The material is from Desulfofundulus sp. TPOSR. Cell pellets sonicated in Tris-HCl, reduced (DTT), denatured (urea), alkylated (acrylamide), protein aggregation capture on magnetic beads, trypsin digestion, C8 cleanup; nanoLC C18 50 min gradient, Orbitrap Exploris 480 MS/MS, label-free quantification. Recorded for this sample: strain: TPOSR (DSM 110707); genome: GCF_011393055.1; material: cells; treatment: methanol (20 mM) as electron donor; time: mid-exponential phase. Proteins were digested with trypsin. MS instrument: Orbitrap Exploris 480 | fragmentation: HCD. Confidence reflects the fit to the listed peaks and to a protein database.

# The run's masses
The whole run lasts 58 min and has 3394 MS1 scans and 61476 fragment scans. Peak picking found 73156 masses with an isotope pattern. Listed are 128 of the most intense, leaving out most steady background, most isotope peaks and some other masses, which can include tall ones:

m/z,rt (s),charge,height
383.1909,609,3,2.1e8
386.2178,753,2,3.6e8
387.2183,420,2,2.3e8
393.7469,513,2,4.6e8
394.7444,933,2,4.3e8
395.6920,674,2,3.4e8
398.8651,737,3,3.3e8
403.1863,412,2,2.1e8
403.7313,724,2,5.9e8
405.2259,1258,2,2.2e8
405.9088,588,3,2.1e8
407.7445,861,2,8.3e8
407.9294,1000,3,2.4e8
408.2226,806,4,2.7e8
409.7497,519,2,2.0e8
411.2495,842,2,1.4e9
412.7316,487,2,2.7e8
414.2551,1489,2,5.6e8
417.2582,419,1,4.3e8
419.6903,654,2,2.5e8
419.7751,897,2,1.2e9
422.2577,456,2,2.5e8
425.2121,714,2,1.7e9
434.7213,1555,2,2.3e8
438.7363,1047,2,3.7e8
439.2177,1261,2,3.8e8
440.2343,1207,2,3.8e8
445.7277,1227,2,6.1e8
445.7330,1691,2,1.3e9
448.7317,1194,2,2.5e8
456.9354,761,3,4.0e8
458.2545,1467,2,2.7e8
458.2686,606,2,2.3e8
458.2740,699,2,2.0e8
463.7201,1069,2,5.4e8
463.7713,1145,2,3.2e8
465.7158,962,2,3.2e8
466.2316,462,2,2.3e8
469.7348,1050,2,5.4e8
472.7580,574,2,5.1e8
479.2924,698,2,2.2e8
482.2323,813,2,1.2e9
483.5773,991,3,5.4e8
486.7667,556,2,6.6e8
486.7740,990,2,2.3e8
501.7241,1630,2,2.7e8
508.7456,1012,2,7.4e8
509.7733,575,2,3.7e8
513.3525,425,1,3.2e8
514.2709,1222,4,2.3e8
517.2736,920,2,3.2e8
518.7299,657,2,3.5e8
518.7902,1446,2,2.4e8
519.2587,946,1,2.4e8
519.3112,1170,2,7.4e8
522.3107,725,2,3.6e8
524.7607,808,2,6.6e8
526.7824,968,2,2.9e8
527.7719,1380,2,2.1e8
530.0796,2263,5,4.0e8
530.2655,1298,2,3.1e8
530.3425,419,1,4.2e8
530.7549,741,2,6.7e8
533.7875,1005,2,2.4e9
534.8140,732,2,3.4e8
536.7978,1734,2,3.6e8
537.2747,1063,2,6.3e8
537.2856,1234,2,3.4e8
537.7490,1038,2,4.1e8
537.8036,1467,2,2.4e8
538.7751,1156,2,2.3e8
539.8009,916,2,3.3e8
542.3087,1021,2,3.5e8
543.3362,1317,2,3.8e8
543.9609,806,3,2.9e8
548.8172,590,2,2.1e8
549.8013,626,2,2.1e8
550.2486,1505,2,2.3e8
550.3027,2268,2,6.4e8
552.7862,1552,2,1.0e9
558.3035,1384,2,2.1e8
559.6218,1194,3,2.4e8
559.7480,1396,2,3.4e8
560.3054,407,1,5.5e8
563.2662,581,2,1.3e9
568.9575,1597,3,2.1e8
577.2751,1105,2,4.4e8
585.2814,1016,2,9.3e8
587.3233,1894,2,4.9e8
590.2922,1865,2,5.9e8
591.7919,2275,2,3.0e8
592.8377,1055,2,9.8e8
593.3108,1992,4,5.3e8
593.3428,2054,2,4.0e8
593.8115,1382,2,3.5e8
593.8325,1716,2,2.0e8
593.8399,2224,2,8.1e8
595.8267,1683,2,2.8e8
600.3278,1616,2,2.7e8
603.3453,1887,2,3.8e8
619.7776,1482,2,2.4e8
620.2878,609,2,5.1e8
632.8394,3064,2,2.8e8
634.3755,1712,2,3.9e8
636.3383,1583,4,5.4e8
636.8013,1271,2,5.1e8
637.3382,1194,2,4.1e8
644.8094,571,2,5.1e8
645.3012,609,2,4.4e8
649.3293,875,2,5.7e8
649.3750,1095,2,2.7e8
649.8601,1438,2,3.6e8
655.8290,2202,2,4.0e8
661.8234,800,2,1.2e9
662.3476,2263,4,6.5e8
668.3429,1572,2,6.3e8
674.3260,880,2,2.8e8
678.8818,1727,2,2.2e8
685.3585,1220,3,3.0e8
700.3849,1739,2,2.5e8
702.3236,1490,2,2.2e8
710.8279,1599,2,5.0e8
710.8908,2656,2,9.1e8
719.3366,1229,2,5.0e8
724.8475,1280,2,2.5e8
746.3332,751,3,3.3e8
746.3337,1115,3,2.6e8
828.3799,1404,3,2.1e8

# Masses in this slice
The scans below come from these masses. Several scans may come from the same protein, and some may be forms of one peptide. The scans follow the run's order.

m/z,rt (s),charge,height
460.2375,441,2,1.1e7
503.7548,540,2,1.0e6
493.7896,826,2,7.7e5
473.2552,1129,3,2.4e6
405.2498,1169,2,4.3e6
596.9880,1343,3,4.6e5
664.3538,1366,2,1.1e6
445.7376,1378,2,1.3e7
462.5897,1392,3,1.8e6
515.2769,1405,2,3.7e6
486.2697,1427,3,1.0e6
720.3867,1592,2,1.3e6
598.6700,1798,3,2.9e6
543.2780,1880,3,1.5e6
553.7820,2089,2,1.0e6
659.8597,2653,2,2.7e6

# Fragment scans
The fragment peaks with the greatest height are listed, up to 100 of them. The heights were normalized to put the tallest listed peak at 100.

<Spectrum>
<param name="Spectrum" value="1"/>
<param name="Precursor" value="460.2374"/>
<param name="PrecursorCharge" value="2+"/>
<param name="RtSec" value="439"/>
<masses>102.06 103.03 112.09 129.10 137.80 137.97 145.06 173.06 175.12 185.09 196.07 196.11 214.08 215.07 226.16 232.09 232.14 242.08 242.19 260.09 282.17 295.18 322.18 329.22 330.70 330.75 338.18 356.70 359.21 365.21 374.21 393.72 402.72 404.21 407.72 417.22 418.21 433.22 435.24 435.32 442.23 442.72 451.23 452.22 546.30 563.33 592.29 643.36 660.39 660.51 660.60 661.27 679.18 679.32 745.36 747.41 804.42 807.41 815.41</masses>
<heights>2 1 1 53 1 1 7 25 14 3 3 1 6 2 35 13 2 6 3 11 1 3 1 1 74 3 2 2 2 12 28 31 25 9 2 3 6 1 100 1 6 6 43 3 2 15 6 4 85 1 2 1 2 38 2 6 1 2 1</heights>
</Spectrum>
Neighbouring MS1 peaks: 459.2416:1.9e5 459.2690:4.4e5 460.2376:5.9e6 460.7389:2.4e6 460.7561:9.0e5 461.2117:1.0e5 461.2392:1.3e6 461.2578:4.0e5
Top hit: DGSPKPYR
Confidence in the match: near certain
Protein: NADH-quinone oxidoreductase subunit D (nuoD, A0A1M6KVT4, Desulfofundulus thermosubterraneus)
Assigned peaks: 112.09 is immonium R-NH3; 145.06 is a2; 173.06 is b2; 175.12 is y1; 185.09 is internal SP; 226.16 is internal PK; 232.09 is a3; 242.08 is b3-H2O; 260.09 is b3; 282.17 is y4²⁺; 322.18 is y5-NH3²⁺; 330.70 is y5²⁺; 338.18 is y2; 365.21 is y6-H2O²⁺; 374.21 is y6²⁺; 393.72 is y7-H2O²⁺; 402.72 is y7²⁺; 417.22 is y3-H2O; 418.21 is y3-NH3; 435.24 is y3; 451.23 is parent-H2O²⁺; 563.33 is y4; 643.36 is y5-NH3; 660.39 is y5; 745.36 is b7; 747.41 is y6

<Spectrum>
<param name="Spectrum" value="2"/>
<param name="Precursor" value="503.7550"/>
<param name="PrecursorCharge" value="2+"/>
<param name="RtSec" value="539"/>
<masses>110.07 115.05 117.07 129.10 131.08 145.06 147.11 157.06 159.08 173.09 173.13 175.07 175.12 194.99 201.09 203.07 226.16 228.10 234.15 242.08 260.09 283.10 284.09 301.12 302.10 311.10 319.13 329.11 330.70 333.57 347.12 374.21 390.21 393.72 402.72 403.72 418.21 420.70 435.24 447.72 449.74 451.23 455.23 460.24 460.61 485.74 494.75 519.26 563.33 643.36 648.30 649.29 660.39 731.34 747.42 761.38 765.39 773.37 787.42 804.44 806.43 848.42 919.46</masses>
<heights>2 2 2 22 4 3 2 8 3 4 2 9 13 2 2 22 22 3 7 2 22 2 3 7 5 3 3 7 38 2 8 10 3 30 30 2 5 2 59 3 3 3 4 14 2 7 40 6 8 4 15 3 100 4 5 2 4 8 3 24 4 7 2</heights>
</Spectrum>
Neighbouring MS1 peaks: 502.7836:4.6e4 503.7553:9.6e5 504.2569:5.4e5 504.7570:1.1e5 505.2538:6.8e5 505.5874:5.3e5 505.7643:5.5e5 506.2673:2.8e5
Compared with scan 1, the neutral mass is about 87.04 Da heavier. The peaks in common include scan 1's y1, y3, y4, y5, y5²⁺, y6, y6²⁺ and y7²⁺. Shifted by that mass: scan 1's b2 to 260.09 (b3 here), b3 to 347.12 (b4 here).
Top hit: SDGSPKPYR
Confidence in the match: near certain
Protein: NADH-quinone oxidoreductase subunit D (nuoD, A0A1M6KVT4, Desulfofundulus thermosubterraneus)
Assigned peaks: 117.07 is internal GS-CO; 145.06 is internal GS; 175.07 is a2; 175.12 is y1; 203.07 is b2; 226.16 is internal PK; 242.08 is b3-H2O; 260.09 is b3; 319.13 is a4; 329.11 is b4-H2O; 330.70 is y5²⁺; 347.12 is b4; 374.21 is y6²⁺; 393.72 is y7-H2O²⁺; 402.72 is y7²⁺; 418.21 is y3-NH3; 435.24 is y3; 451.23 is y8-H2O²⁺; 460.24 is y8²⁺; 494.75 is parent-H2O²⁺; 563.33 is y4; 643.36 is y5-NH3; 660.39 is y5; 747.42 is y6; 787.42 is y7-NH3; 804.44 is y7

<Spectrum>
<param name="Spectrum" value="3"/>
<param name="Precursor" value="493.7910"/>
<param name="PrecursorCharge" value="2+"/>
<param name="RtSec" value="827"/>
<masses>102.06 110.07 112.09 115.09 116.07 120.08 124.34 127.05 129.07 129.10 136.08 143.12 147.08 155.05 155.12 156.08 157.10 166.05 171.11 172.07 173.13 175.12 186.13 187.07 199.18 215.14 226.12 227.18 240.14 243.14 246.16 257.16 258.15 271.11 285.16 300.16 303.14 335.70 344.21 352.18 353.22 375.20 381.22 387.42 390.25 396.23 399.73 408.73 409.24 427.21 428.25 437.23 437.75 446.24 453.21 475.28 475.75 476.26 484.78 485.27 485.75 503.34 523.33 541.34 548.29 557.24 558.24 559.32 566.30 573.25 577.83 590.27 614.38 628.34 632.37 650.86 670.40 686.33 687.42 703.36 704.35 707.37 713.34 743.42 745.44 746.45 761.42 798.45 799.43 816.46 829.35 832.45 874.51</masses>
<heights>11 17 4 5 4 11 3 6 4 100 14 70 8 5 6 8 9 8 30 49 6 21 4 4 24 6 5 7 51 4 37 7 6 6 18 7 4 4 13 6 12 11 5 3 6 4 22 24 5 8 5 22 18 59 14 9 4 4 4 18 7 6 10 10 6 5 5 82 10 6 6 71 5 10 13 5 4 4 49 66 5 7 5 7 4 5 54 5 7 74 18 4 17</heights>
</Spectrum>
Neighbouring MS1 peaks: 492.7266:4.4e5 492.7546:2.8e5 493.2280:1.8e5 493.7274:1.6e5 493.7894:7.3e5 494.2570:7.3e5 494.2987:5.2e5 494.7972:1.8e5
Top hit: GIEKLAEAR
Confidence in the match: very likely
Protein: NADH-quinone oxidoreductase subunit D (nuoD, A0A1M6KVT4, Desulfofundulus thermosubterraneus)
Assigned peaks: 102.06 is immonium E; 112.09 is immonium R-NH3; 143.12 is a2; 171.11 is b2; 175.12 is y1; 246.16 is y2; 300.16 is b3; 335.70 is y6-NH3²⁺; 344.21 is y6²⁺; 375.20 is y3; 399.73 is y7-H2O²⁺; 408.73 is y7²⁺; 428.25 is b4; 446.24 is y4; 484.78 is parent-H2O²⁺; 485.27 is parent-NH3²⁺; 523.33 is b5-H2O; 541.34 is b5; 559.32 is y5; 687.42 is y6; 798.45 is y7-H2O; 799.43 is y7-NH3; 816.46 is y7

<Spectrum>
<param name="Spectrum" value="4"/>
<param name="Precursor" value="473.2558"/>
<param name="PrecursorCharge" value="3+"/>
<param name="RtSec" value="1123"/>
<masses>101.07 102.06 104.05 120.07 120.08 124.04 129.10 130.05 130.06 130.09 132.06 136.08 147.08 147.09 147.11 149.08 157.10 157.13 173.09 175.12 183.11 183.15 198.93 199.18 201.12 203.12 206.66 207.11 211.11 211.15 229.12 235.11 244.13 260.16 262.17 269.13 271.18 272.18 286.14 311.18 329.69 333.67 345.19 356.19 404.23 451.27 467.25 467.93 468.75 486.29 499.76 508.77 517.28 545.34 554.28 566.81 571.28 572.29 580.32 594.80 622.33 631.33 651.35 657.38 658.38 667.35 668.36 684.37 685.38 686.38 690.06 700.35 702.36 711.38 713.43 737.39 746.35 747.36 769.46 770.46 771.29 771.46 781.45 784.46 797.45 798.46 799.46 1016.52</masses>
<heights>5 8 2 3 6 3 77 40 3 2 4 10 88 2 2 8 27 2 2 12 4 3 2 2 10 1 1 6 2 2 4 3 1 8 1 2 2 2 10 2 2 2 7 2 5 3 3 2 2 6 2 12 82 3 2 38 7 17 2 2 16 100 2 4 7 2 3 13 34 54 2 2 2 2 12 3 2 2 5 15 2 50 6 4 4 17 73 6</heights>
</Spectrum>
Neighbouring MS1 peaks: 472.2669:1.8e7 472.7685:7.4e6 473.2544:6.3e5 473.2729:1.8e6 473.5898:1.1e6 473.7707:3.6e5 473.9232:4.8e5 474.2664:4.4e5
Top hit: GVEVPERAEYIR
Confidence in the match: near certain
Protein: NADH-quinone oxidoreductase subunit D (nuoD, A0A1M6KVT4, Desulfofundulus thermosubterraneus)
Assigned peaks: 102.06 is immonium E; 129.10 is a2; 136.08 is immonium Y; 157.10 is b2; 175.12 is y1; 201.12 is internal VE-CO; 211.11 is internal VE-H2O; 229.12 is internal VE; 271.18 is y2-NH3; 286.14 is b3; 404.23 is y6²⁺; 451.27 is y3; 467.25 is parent-H2O³⁺; 468.75 is y7²⁺; 508.77 is y8-NH3²⁺; 517.28 is y8²⁺; 566.81 is y9²⁺; 580.32 is y4; 622.33 is b11²⁺; 631.33 is y10²⁺; 651.35 is y5; 746.35 is internal PERAEY; 1016.52 is y8-NH3

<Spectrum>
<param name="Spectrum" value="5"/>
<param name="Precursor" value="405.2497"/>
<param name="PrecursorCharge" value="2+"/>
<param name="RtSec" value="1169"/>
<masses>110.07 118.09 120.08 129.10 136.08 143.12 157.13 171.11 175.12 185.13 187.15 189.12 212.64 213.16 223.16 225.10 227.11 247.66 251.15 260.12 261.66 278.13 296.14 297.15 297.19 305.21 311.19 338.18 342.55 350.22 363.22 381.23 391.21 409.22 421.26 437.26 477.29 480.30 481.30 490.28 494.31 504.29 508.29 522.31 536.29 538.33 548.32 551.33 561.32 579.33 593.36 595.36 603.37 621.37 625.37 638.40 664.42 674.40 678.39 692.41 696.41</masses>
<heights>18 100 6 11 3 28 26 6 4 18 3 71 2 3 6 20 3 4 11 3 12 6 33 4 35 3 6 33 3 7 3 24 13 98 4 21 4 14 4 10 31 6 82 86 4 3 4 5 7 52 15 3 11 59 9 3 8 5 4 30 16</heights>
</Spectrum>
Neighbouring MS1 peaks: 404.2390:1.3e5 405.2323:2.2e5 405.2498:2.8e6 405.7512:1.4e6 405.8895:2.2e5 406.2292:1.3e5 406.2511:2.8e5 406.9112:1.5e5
Top hit: IASHLVAV
Confidence in the match: near certain
Protein: NADH-quinone oxidoreductase subunit D (nuoD, A0A1M6KVT4, Desulfofundulus thermosubterraneus)
Assigned peaks: 110.07 is immonium H; 118.09 is y1; 157.13 is a2; 171.11 is y2-H2O; 185.13 is b2; 189.12 is y2; 213.16 is internal LV; 223.16 is internal HL-CO; 225.10 is internal SH; 251.15 is internal HL; 261.66 is b5²⁺; 278.13 is internal ASH-H2O; 296.14 is internal ASH; 311.19 is b6²⁺; 338.18 is internal SHL; 350.22 is internal HLV; 381.23 is a4; 391.21 is b4-H2O; 409.22 is b4; 421.26 is internal HLVA; 494.31 is a5; 504.29 is b5-H2O; 522.31 is b5; 538.33 is y5; 603.37 is b6-H2O; 621.37 is b6; 625.37 is y6; 664.42 is a7; 674.40 is b7-H2O; 692.41 is b7; 696.41 is y7

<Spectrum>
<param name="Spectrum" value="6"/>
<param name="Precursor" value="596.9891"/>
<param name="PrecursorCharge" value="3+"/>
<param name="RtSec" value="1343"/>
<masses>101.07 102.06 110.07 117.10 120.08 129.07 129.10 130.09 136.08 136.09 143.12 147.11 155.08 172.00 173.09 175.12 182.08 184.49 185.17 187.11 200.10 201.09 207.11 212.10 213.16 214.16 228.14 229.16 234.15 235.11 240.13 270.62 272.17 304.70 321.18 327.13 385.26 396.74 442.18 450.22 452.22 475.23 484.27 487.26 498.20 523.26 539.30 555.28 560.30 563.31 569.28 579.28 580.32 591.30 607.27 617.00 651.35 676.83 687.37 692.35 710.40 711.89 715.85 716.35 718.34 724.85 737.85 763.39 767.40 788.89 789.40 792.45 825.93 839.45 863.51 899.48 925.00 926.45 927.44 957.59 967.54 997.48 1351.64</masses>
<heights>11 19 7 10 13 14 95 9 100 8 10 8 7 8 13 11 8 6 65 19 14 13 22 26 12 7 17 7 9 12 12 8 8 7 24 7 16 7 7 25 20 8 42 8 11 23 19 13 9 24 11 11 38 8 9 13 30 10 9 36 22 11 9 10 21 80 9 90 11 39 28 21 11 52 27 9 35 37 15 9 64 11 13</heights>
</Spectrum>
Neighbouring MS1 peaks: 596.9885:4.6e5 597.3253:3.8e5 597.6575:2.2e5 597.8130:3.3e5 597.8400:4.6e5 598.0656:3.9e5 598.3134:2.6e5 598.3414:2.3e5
Top hit: VIKPPAGEAYAEIESSK
Confidence in the match: near certain
Protein: NADH-quinone oxidoreductase subunit D (nuoD, A0A1M6KVT4, Desulfofundulus thermosubterraneus)
Assigned peaks: 102.06 is immonium E; 129.10 is y1-H2O; 130.09 is y1-NH3; 136.08 is immonium Y; 147.11 is y1; 185.17 is a2; 213.16 is b2; 234.15 is y2; 321.18 is y3; 396.74 is b8²⁺; 450.22 is y4; 452.22 is internal PPAGE; 523.26 is internal PPAGEA; 563.31 is y5; 591.30 is parent-NH3³⁺; 692.35 is y6; 715.85 is y14-H2O²⁺; 716.35 is y14-H2O²⁺ 13C; 724.85 is y14²⁺; 763.39 is y7; 788.89 is y15²⁺; 792.45 is b8; 863.51 is b9; 926.45 is y8; 997.48 is y9; 1351.64 is y13

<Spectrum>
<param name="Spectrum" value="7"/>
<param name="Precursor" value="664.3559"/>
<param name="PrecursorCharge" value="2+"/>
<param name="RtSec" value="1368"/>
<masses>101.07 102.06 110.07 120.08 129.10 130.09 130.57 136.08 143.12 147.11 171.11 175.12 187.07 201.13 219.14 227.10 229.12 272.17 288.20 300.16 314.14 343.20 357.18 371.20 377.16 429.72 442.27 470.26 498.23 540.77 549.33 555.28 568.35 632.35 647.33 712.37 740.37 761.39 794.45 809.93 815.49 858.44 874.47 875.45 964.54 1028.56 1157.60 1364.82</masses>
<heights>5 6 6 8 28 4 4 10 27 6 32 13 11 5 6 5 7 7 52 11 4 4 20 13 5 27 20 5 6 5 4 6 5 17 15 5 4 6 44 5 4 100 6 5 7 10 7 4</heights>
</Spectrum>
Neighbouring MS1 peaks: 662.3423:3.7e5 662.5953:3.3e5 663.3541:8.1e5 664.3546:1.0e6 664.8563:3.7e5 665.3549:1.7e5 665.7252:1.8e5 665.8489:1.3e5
Top hit: AVEGLPEGPIM(ox)AK
Confidence in the match: near certain
Protein: NADH-quinone oxidoreductase subunit D (nuoD, A0A1M6KVT4, Desulfofundulus thermosubterraneus)
Assigned peaks: 102.06 is immonium E; 129.10 is y1-H2O; 130.09 is y1-NH3; 143.12 is a2; 147.11 is y1; 171.11 is b2; 187.07 is internal EG; 201.13 is y2-NH3; 227.10 is internal PE; 229.12 is internal VE; 300.16 is b3; 357.18 is b4; 429.72 is y8²⁺; 442.27 is a5; 470.26 is b5; 568.35 is y6-CH4SO; 632.35 is y6; 761.39 is y7; 794.45 is y8-CH4SO; 858.44 is y8; 1028.56 is y10; 1157.60 is y11

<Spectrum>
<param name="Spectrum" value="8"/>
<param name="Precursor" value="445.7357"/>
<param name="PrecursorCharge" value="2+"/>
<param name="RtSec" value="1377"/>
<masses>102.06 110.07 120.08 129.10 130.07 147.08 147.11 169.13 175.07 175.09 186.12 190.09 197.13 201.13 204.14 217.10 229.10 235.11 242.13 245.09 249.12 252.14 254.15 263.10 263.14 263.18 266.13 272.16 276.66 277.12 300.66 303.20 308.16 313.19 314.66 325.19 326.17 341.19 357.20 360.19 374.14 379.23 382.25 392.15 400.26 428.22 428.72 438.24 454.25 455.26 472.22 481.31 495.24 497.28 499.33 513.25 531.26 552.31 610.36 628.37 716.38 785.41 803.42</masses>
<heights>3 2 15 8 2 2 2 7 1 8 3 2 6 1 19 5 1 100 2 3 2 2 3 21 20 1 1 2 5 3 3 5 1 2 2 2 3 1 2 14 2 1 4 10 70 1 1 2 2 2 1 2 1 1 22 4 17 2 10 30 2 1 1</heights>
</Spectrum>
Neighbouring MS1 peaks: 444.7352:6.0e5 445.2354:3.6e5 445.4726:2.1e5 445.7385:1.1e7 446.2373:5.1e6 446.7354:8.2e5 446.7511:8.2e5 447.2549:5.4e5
Top hit: DFEVPVGK
Confidence in the match: near certain
Protein: NADH-quinone oxidoreductase subunit D (nuoD, A0A1M6KVT4, Desulfofundulus thermosubterraneus)
Assigned peaks: 102.06 is immonium E; 120.08 is immonium F; 129.10 is y1-H2O; 147.11 is y1; 169.13 is internal VP-CO; 186.12 is y2-H2O; 197.13 is internal VP; 204.14 is y2; 235.11 is a2; 245.09 is b2-H2O; 249.12 is internal FE-CO; 254.15 is internal PVG; 263.10 is b2; 277.12 is internal FE; 303.20 is y3; 308.16 is internal EVP-H2O; 326.17 is internal EVP; 374.14 is b3-H2O; 392.15 is b3; 400.26 is y4; 499.33 is y5; 610.36 is y6-H2O; 628.37 is y6

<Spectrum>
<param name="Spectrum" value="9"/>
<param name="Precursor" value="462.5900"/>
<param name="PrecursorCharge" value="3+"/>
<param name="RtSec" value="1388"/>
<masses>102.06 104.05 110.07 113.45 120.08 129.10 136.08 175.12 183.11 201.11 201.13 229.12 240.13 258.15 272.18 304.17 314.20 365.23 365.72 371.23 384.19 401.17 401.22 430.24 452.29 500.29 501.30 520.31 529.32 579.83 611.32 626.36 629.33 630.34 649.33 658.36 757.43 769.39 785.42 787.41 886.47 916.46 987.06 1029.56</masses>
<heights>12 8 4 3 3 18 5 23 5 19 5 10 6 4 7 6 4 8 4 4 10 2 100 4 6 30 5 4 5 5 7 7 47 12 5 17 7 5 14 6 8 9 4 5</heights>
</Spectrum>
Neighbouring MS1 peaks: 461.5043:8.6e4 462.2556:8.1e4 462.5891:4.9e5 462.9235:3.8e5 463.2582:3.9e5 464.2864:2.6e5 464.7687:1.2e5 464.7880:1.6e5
Top hit: VEKLMGVEVPER
Confidence in the match: near certain
Protein: NADH-quinone oxidoreductase subunit D (nuoD, A0A1M6KVT4, Desulfofundulus thermosubterraneus)
Assigned peaks: 102.06 is immonium E; 104.05 is immonium M; 175.12 is y1; 201.11 is y3²⁺; 229.12 is b2; 240.13 is internal EK-H2O; 258.15 is internal EK; 304.17 is y2; 371.23 is internal EKL; 384.19 is y3-NH3; 401.22 is y3; 452.29 is b4-H2O; 500.29 is y4; 611.32 is y5-H2O; 629.33 is y5; 658.36 is b6; 757.43 is b7; 785.42 is y7; 886.47 is b8; 916.46 is y8

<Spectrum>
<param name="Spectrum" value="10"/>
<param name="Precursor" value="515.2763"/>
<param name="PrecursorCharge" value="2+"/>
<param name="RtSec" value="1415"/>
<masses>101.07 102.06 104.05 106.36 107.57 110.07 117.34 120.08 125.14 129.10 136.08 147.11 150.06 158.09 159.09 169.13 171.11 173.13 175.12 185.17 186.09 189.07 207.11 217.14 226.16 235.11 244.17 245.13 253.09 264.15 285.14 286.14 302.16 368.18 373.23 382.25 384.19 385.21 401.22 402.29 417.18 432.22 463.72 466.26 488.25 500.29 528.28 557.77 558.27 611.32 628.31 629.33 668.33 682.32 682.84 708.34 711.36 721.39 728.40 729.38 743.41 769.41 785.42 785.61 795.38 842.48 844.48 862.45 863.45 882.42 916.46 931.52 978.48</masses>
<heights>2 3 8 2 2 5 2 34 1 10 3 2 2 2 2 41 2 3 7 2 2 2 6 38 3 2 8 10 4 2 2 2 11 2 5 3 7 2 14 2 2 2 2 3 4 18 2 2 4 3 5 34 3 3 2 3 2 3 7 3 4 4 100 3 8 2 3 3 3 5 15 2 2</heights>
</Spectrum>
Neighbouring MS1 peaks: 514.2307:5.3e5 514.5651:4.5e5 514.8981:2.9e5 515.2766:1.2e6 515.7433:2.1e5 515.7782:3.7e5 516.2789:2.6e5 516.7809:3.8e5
Against scan 9, this peptide measures about 356.21 Da lighter. Shared peaks include that scan's y1, y4, y7 and y8. Moved by the same mass: that scan's b6 to 302.16 (b3 here), b7 to 401.22 (b4 here).
Top hit: LMGVEVPER
Confidence in the match: near certain
Protein: NADH-quinone oxidoreductase subunit D (nuoD, A0A1M6KVT4, Desulfofundulus thermosubterraneus)
Assigned peaks: 102.06 is immonium E; 104.05 is immonium M; 158.09 is y1-NH3; 175.12 is y1; 189.07 is internal MG; 217.14 is a2; 245.13 is b2; 286.14 is internal GVE; 302.16 is b3; 373.23 is a4; 384.19 is y3-NH3; 385.21 is internal GVEV; 401.22 is b4; 417.18 is internal MGVE; 500.29 is y4; 611.32 is b6-H2O; 629.33 is b6; 711.36 is y6-NH3; 728.40 is y6; 785.42 is y7; 916.46 is y8

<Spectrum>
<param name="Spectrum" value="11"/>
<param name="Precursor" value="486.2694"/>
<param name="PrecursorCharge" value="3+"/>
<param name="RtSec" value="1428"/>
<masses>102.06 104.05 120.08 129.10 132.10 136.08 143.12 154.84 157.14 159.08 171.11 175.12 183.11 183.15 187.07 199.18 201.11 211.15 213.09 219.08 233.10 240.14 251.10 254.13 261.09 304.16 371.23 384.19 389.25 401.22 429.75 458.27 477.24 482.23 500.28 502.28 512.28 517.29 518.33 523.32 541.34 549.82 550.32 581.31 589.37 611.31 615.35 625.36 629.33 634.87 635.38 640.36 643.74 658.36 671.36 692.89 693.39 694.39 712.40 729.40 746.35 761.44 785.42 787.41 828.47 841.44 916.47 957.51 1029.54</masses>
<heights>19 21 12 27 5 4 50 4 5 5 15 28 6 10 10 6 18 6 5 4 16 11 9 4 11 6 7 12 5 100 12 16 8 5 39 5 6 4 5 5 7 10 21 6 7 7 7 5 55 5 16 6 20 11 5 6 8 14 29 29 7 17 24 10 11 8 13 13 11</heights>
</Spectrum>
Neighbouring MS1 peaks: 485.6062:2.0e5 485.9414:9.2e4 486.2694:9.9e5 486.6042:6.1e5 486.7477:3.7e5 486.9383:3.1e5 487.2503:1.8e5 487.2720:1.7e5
Compared with scan 9, the neutral mass is about 71.04 Da heavier. Shared peaks include that scan's y1, y2, y3, y3²⁺, y4, y5, y7 and y8. Shifted by that mass: scan 9's b6 to 729.40 (b7 here), b7 to 828.47 (b8 here), b8 to 957.51 (b9 here).
Top hit: AVEKLMGVEVPER
Confidence in the match: near certain
Protein: NADH-quinone oxidoreductase subunit D (nuoD, A0A1M6KVT4, Desulfofundulus thermosubterraneus)
Assigned peaks: 102.06 is immonium E; 104.05 is immonium M; 143.12 is a2; 171.11 is b2; 175.12 is y1; 201.11 is y3²⁺; 304.16 is y2; 371.23 is internal EKL; 384.19 is y3-NH3; 401.22 is y3; 500.28 is y4; 502.28 is internal EKLM; 523.32 is b5-H2O; 541.34 is b5; 611.31 is y5-H2O; 629.33 is y5; 729.40 is b7; 785.42 is y7; 828.47 is b8; 916.47 is y8; 957.51 is b9; 1029.54 is y9

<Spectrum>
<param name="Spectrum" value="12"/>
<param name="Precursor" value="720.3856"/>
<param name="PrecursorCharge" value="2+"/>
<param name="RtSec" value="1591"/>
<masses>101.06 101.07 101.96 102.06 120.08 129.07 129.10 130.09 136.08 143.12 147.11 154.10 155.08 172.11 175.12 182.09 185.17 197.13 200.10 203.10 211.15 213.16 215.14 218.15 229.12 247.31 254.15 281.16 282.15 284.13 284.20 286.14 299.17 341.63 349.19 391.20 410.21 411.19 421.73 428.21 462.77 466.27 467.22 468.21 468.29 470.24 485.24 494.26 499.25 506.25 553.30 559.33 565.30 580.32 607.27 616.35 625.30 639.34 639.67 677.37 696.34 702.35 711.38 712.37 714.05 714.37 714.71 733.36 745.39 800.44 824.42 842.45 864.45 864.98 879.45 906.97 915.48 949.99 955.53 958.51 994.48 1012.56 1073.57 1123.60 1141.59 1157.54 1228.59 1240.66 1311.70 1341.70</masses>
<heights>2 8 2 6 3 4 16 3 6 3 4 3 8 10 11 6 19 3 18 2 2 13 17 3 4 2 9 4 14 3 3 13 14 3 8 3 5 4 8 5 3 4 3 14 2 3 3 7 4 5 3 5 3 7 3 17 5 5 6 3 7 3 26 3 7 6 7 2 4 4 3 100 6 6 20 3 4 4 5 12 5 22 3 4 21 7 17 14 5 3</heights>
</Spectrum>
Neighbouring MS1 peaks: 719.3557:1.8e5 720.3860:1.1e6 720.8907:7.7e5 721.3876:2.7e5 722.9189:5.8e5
Top hit: QAVEGLPEGPIMAK
Confidence in the match: near certain
Protein: NADH-quinone oxidoreductase subunit D (nuoD, A0A1M6KVT4, Desulfofundulus thermosubterraneus)
Assigned peaks: 101.07 is a1; 102.06 is immonium E; 129.10 is y1-H2O; 130.09 is y1-NH3; 147.11 is y1; 155.08 is internal GP; 172.11 is a2; 182.09 is b2-H2O; 200.10 is b2; 211.15 is internal LP; 218.15 is y2; 229.12 is internal VE; 281.16 is b3-H2O; 282.15 is b3-NH3; 284.13 is internal PEG; 286.14 is internal VEG; 299.17 is b3; 349.19 is y3; 410.21 is b4-H2O; 411.19 is b4-NH3; 421.73 is y8²⁺; 428.21 is b4; 467.22 is b5-H2O; 468.21 is b5-NH3; 485.24 is b5; 494.26 is internal PEGPI; 559.33 is y5; 580.32 is b6-H2O; 616.35 is y6; 625.30 is internal PEGPIM; 677.37 is b7-H2O; 711.38 is parent-H2O²⁺; 745.39 is y7; 824.42 is b8; 842.45 is y8; 955.53 is y9; 1012.56 is y10; 1073.57 is b11-H2O; 1123.60 is y11-H2O; 1141.59 is y11; 1240.66 is y12; 1311.70 is y13

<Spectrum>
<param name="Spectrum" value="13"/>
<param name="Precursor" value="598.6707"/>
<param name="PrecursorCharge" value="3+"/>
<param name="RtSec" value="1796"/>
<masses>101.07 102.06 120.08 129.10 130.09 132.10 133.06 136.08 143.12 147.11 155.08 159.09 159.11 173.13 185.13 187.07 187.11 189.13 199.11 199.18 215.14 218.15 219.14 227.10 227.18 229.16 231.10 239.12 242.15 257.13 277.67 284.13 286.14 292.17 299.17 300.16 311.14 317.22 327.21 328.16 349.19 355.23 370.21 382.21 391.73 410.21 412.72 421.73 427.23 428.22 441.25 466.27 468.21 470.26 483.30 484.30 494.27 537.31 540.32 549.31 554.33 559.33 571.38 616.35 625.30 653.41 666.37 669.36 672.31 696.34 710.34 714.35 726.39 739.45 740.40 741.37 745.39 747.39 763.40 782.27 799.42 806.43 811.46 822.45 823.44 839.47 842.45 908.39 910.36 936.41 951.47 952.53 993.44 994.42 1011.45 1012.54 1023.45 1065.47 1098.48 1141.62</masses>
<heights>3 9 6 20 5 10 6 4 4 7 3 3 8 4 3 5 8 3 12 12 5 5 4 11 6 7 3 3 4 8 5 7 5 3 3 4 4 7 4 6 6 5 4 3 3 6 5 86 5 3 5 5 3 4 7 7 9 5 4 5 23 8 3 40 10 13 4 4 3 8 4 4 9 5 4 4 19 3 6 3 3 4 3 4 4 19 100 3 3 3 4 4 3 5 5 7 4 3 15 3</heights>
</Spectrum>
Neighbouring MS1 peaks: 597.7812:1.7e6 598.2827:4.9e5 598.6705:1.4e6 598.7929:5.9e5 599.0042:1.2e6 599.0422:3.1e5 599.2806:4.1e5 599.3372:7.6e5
Compared with scan 12, the neutral mass is about 354.23 Da heavier. The peaks in common include that scan's y1, y2, y3, y5, y6, y7, y8 and y8²⁺. Moved by the same mass: that scan's b2 to 554.33 (b5 here), b3 to 653.41 (b6 here), b5 to 839.47 (b8 here).
Top hit: IIQQAVEGLPEGPIMAK
Confidence in the match: near certain
Protein: NADH-quinone oxidoreductase subunit D (nuoD, A0A1M6KVT4, Desulfofundulus thermosubterraneus)
Assigned peaks: 101.07 is immonium Q; 102.06 is immonium E; 129.10 is y1-H2O; 130.09 is y1-NH3; 147.11 is y1; 155.08 is internal GP; 187.07 is internal EG; 199.11 is internal PE-CO; 199.18 is a2; 218.15 is y2; 227.10 is internal PE; 227.18 is b2; 242.15 is internal IQ; 257.13 is internal QQ; 284.13 is internal PEG; 286.14 is internal VEG; 299.17 is internal QAV; 300.16 is internal AVE; 328.16 is internal QQA; 349.19 is y3; 355.23 is b3; 370.21 is internal IQQ; 412.72 is y8-H2O²⁺; 421.73 is y8²⁺; 427.23 is internal QQAV; 428.22 is internal QAVE; 441.25 is internal IQQA; 466.27 is b4-NH3; 483.30 is b4; 494.27 is internal PEGPI; 537.31 is b5-NH3; 554.33 is b5; 559.33 is y5; 616.35 is y6; 653.41 is b6; 745.39 is y7; 822.45 is b8-NH3; 839.47 is b8; 842.45 is y8

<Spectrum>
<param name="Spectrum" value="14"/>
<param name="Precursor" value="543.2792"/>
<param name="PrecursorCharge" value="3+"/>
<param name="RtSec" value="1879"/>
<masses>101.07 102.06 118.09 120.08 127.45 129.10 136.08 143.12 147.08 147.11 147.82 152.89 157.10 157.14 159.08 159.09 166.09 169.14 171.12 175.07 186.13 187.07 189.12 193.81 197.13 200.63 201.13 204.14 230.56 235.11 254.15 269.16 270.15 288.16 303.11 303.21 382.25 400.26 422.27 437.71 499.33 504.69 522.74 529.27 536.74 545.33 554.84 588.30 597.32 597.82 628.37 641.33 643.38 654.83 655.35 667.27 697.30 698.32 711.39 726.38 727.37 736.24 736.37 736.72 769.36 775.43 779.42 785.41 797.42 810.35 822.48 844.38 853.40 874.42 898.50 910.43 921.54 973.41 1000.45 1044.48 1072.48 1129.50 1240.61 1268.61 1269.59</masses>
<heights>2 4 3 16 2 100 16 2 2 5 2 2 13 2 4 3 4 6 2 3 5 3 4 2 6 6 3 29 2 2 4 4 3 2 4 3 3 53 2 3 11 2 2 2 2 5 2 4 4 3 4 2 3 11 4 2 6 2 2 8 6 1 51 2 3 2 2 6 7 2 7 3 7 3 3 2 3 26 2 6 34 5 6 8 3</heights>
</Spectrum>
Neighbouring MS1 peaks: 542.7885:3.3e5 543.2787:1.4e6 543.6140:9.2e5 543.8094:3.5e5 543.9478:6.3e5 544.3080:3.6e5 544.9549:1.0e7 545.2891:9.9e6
Compared with scan 8, the neutral mass is about 737.36 Da heavier. Shared peaks include scan 8's y1, y2, y3, y4, y5 and y6. Shifted by that mass: that scan's b2 to 1000.45 (b8 here), b3 to 1129.50 (b9 here).
Top hit: GVYDRFDFEVPVGK
Confidence in the match: near certain
Protein: NADH-quinone oxidoreductase subunit D (nuoD, A0A1M6KVT4, Desulfofundulus thermosubterraneus)
Assigned peaks: 102.06 is immonium E; 120.08 is immonium F; 129.10 is a2; 136.08 is immonium Y; 147.11 is y1; 157.10 is b2; 169.14 is internal VP-CO; 186.13 is y2-H2O; 197.13 is internal VP; 200.63 is y4²⁺; 204.14 is y2; 254.15 is internal PVG; 303.21 is y3; 382.25 is y4-H2O; 400.26 is y4; 499.33 is y5; 597.32 is y10²⁺; 628.37 is y6; 654.83 is y11²⁺; 727.37 is y12-H2O²⁺; 736.37 is y12²⁺; 775.43 is y7; 853.40 is b7; 1000.45 is b8; 1129.50 is b9

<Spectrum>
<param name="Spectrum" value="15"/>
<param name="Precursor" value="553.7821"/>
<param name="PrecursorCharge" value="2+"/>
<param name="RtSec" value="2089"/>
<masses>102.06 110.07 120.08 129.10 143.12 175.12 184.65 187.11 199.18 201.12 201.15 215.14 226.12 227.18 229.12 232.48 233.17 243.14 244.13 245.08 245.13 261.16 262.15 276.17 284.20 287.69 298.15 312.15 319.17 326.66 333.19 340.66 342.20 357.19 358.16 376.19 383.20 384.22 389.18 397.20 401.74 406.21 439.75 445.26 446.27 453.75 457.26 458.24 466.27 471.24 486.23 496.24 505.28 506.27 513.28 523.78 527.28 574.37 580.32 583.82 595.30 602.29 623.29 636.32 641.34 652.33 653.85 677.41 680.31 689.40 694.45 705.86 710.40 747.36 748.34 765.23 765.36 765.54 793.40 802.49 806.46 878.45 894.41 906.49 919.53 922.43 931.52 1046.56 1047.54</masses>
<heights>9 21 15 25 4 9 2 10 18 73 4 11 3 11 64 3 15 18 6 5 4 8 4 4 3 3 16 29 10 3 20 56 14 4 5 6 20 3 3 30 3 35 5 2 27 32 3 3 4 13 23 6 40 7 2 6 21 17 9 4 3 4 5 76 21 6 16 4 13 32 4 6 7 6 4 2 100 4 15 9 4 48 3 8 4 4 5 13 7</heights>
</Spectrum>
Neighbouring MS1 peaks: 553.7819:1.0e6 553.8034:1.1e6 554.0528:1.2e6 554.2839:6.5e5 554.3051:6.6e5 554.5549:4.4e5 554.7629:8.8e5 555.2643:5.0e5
Top hit: DLLEMVSGSR
Confidence in the match: near certain
Protein: NADH-quinone oxidoreductase subunit D (nuoD, A0A1M6KVT4, Desulfofundulus thermosubterraneus)
Assigned peaks: 102.06 is immonium E; 175.12 is y1; 201.12 is a2; 226.12 is internal VSG-H2O; 229.12 is b2; 244.13 is internal VSG; 245.13 is y2-NH3; 262.15 is y2; 319.17 is y3; 342.20 is b3; 389.18 is y4-NH3; 406.21 is y4; 471.24 is b4; 505.28 is y5; 602.29 is b5; 636.32 is y6; 747.36 is y7-H2O; 748.34 is y7-NH3; 765.36 is y7; 878.45 is y8

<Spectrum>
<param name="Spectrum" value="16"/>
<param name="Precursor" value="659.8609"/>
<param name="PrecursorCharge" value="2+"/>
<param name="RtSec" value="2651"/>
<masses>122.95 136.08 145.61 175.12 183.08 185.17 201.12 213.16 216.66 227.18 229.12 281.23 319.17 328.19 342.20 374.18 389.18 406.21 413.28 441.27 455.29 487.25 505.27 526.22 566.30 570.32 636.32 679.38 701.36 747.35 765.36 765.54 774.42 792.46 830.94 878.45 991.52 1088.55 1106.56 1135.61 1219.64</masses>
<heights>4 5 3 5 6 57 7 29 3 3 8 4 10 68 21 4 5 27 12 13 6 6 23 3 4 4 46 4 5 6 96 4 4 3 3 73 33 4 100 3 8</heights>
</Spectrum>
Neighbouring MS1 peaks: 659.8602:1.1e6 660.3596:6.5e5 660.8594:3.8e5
Relative to scan 15, this peptide measures about 212.16 Da heavier. Shared peaks include that scan's y1, y3, y4, y5, y6, y7 and y8. Moved by the same mass: that scan's b2 to 441.27 (b4 here).
Top hit: VLDLLEMVSGSR
Confidence in the match: near certain
Protein: NADH-quinone oxidoreductase subunit D (nuoD, A0A1M6KVT4, Desulfofundulus thermosubterraneus)
Assigned peaks: 175.12 is y1; 185.17 is a2; 201.12 is internal LD-CO; 213.16 is b2; 227.18 is internal LL; 229.12 is internal LD; 319.17 is y3; 328.19 is b3; 342.20 is internal LDL; 389.18 is y4-NH3; 406.21 is y4; 413.28 is a4; 441.27 is b4; 455.29 is internal LDLL; 505.27 is y5; 636.32 is y6; 747.35 is y7-H2O; 765.36 is y7; 878.45 is y8; 991.52 is y9; 1088.55 is y10-H2O; 1106.56 is y10; 1219.64 is y11

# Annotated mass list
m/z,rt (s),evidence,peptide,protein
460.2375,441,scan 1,DGSPKPYR,nuoD
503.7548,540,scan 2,SDGSPKPYR,nuoD
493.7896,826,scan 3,GIEKLAEAR,nuoD
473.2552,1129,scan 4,GVEVPERAEYIR,nuoD
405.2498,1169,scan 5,IASHLVAV,nuoD
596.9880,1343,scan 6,VIKPPAGEAYAEIESSK,nuoD
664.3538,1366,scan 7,AVEGLPEGPIM(ox)AK,nuoD
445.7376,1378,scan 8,DFEVPVGK,nuoD
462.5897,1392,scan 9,VEKLMGVEVPER,nuoD
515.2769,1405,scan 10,LMGVEVPER,nuoD
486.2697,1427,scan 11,AVEKLMGVEVPER,nuoD
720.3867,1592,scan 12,QAVEGLPEGPIMAK,nuoD
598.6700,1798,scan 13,IIQQAVEGLPEGPIMAK,nuoD
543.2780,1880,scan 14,GVYDRFDFEVPVGK,nuoD
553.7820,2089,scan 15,DLLEMVSGSR,nuoD
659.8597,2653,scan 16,VLDLLEMVSGSR,nuoD

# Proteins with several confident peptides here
- Scans 1, 2, 3, 4, 5, 6, 7, 8, 9, 10, 11, 12, 13, 14, 15 and 16: 16 peptides of NADH-quinone oxidoreductase subunit D (nuoD, A0A1M6KVT4, Desulfofundulus thermosubterraneus). These scans cover residues 45-53, 80-97, 106-113, 136-147, 235-248, 269-285, 289-305 and 314-322 of its 364 residues.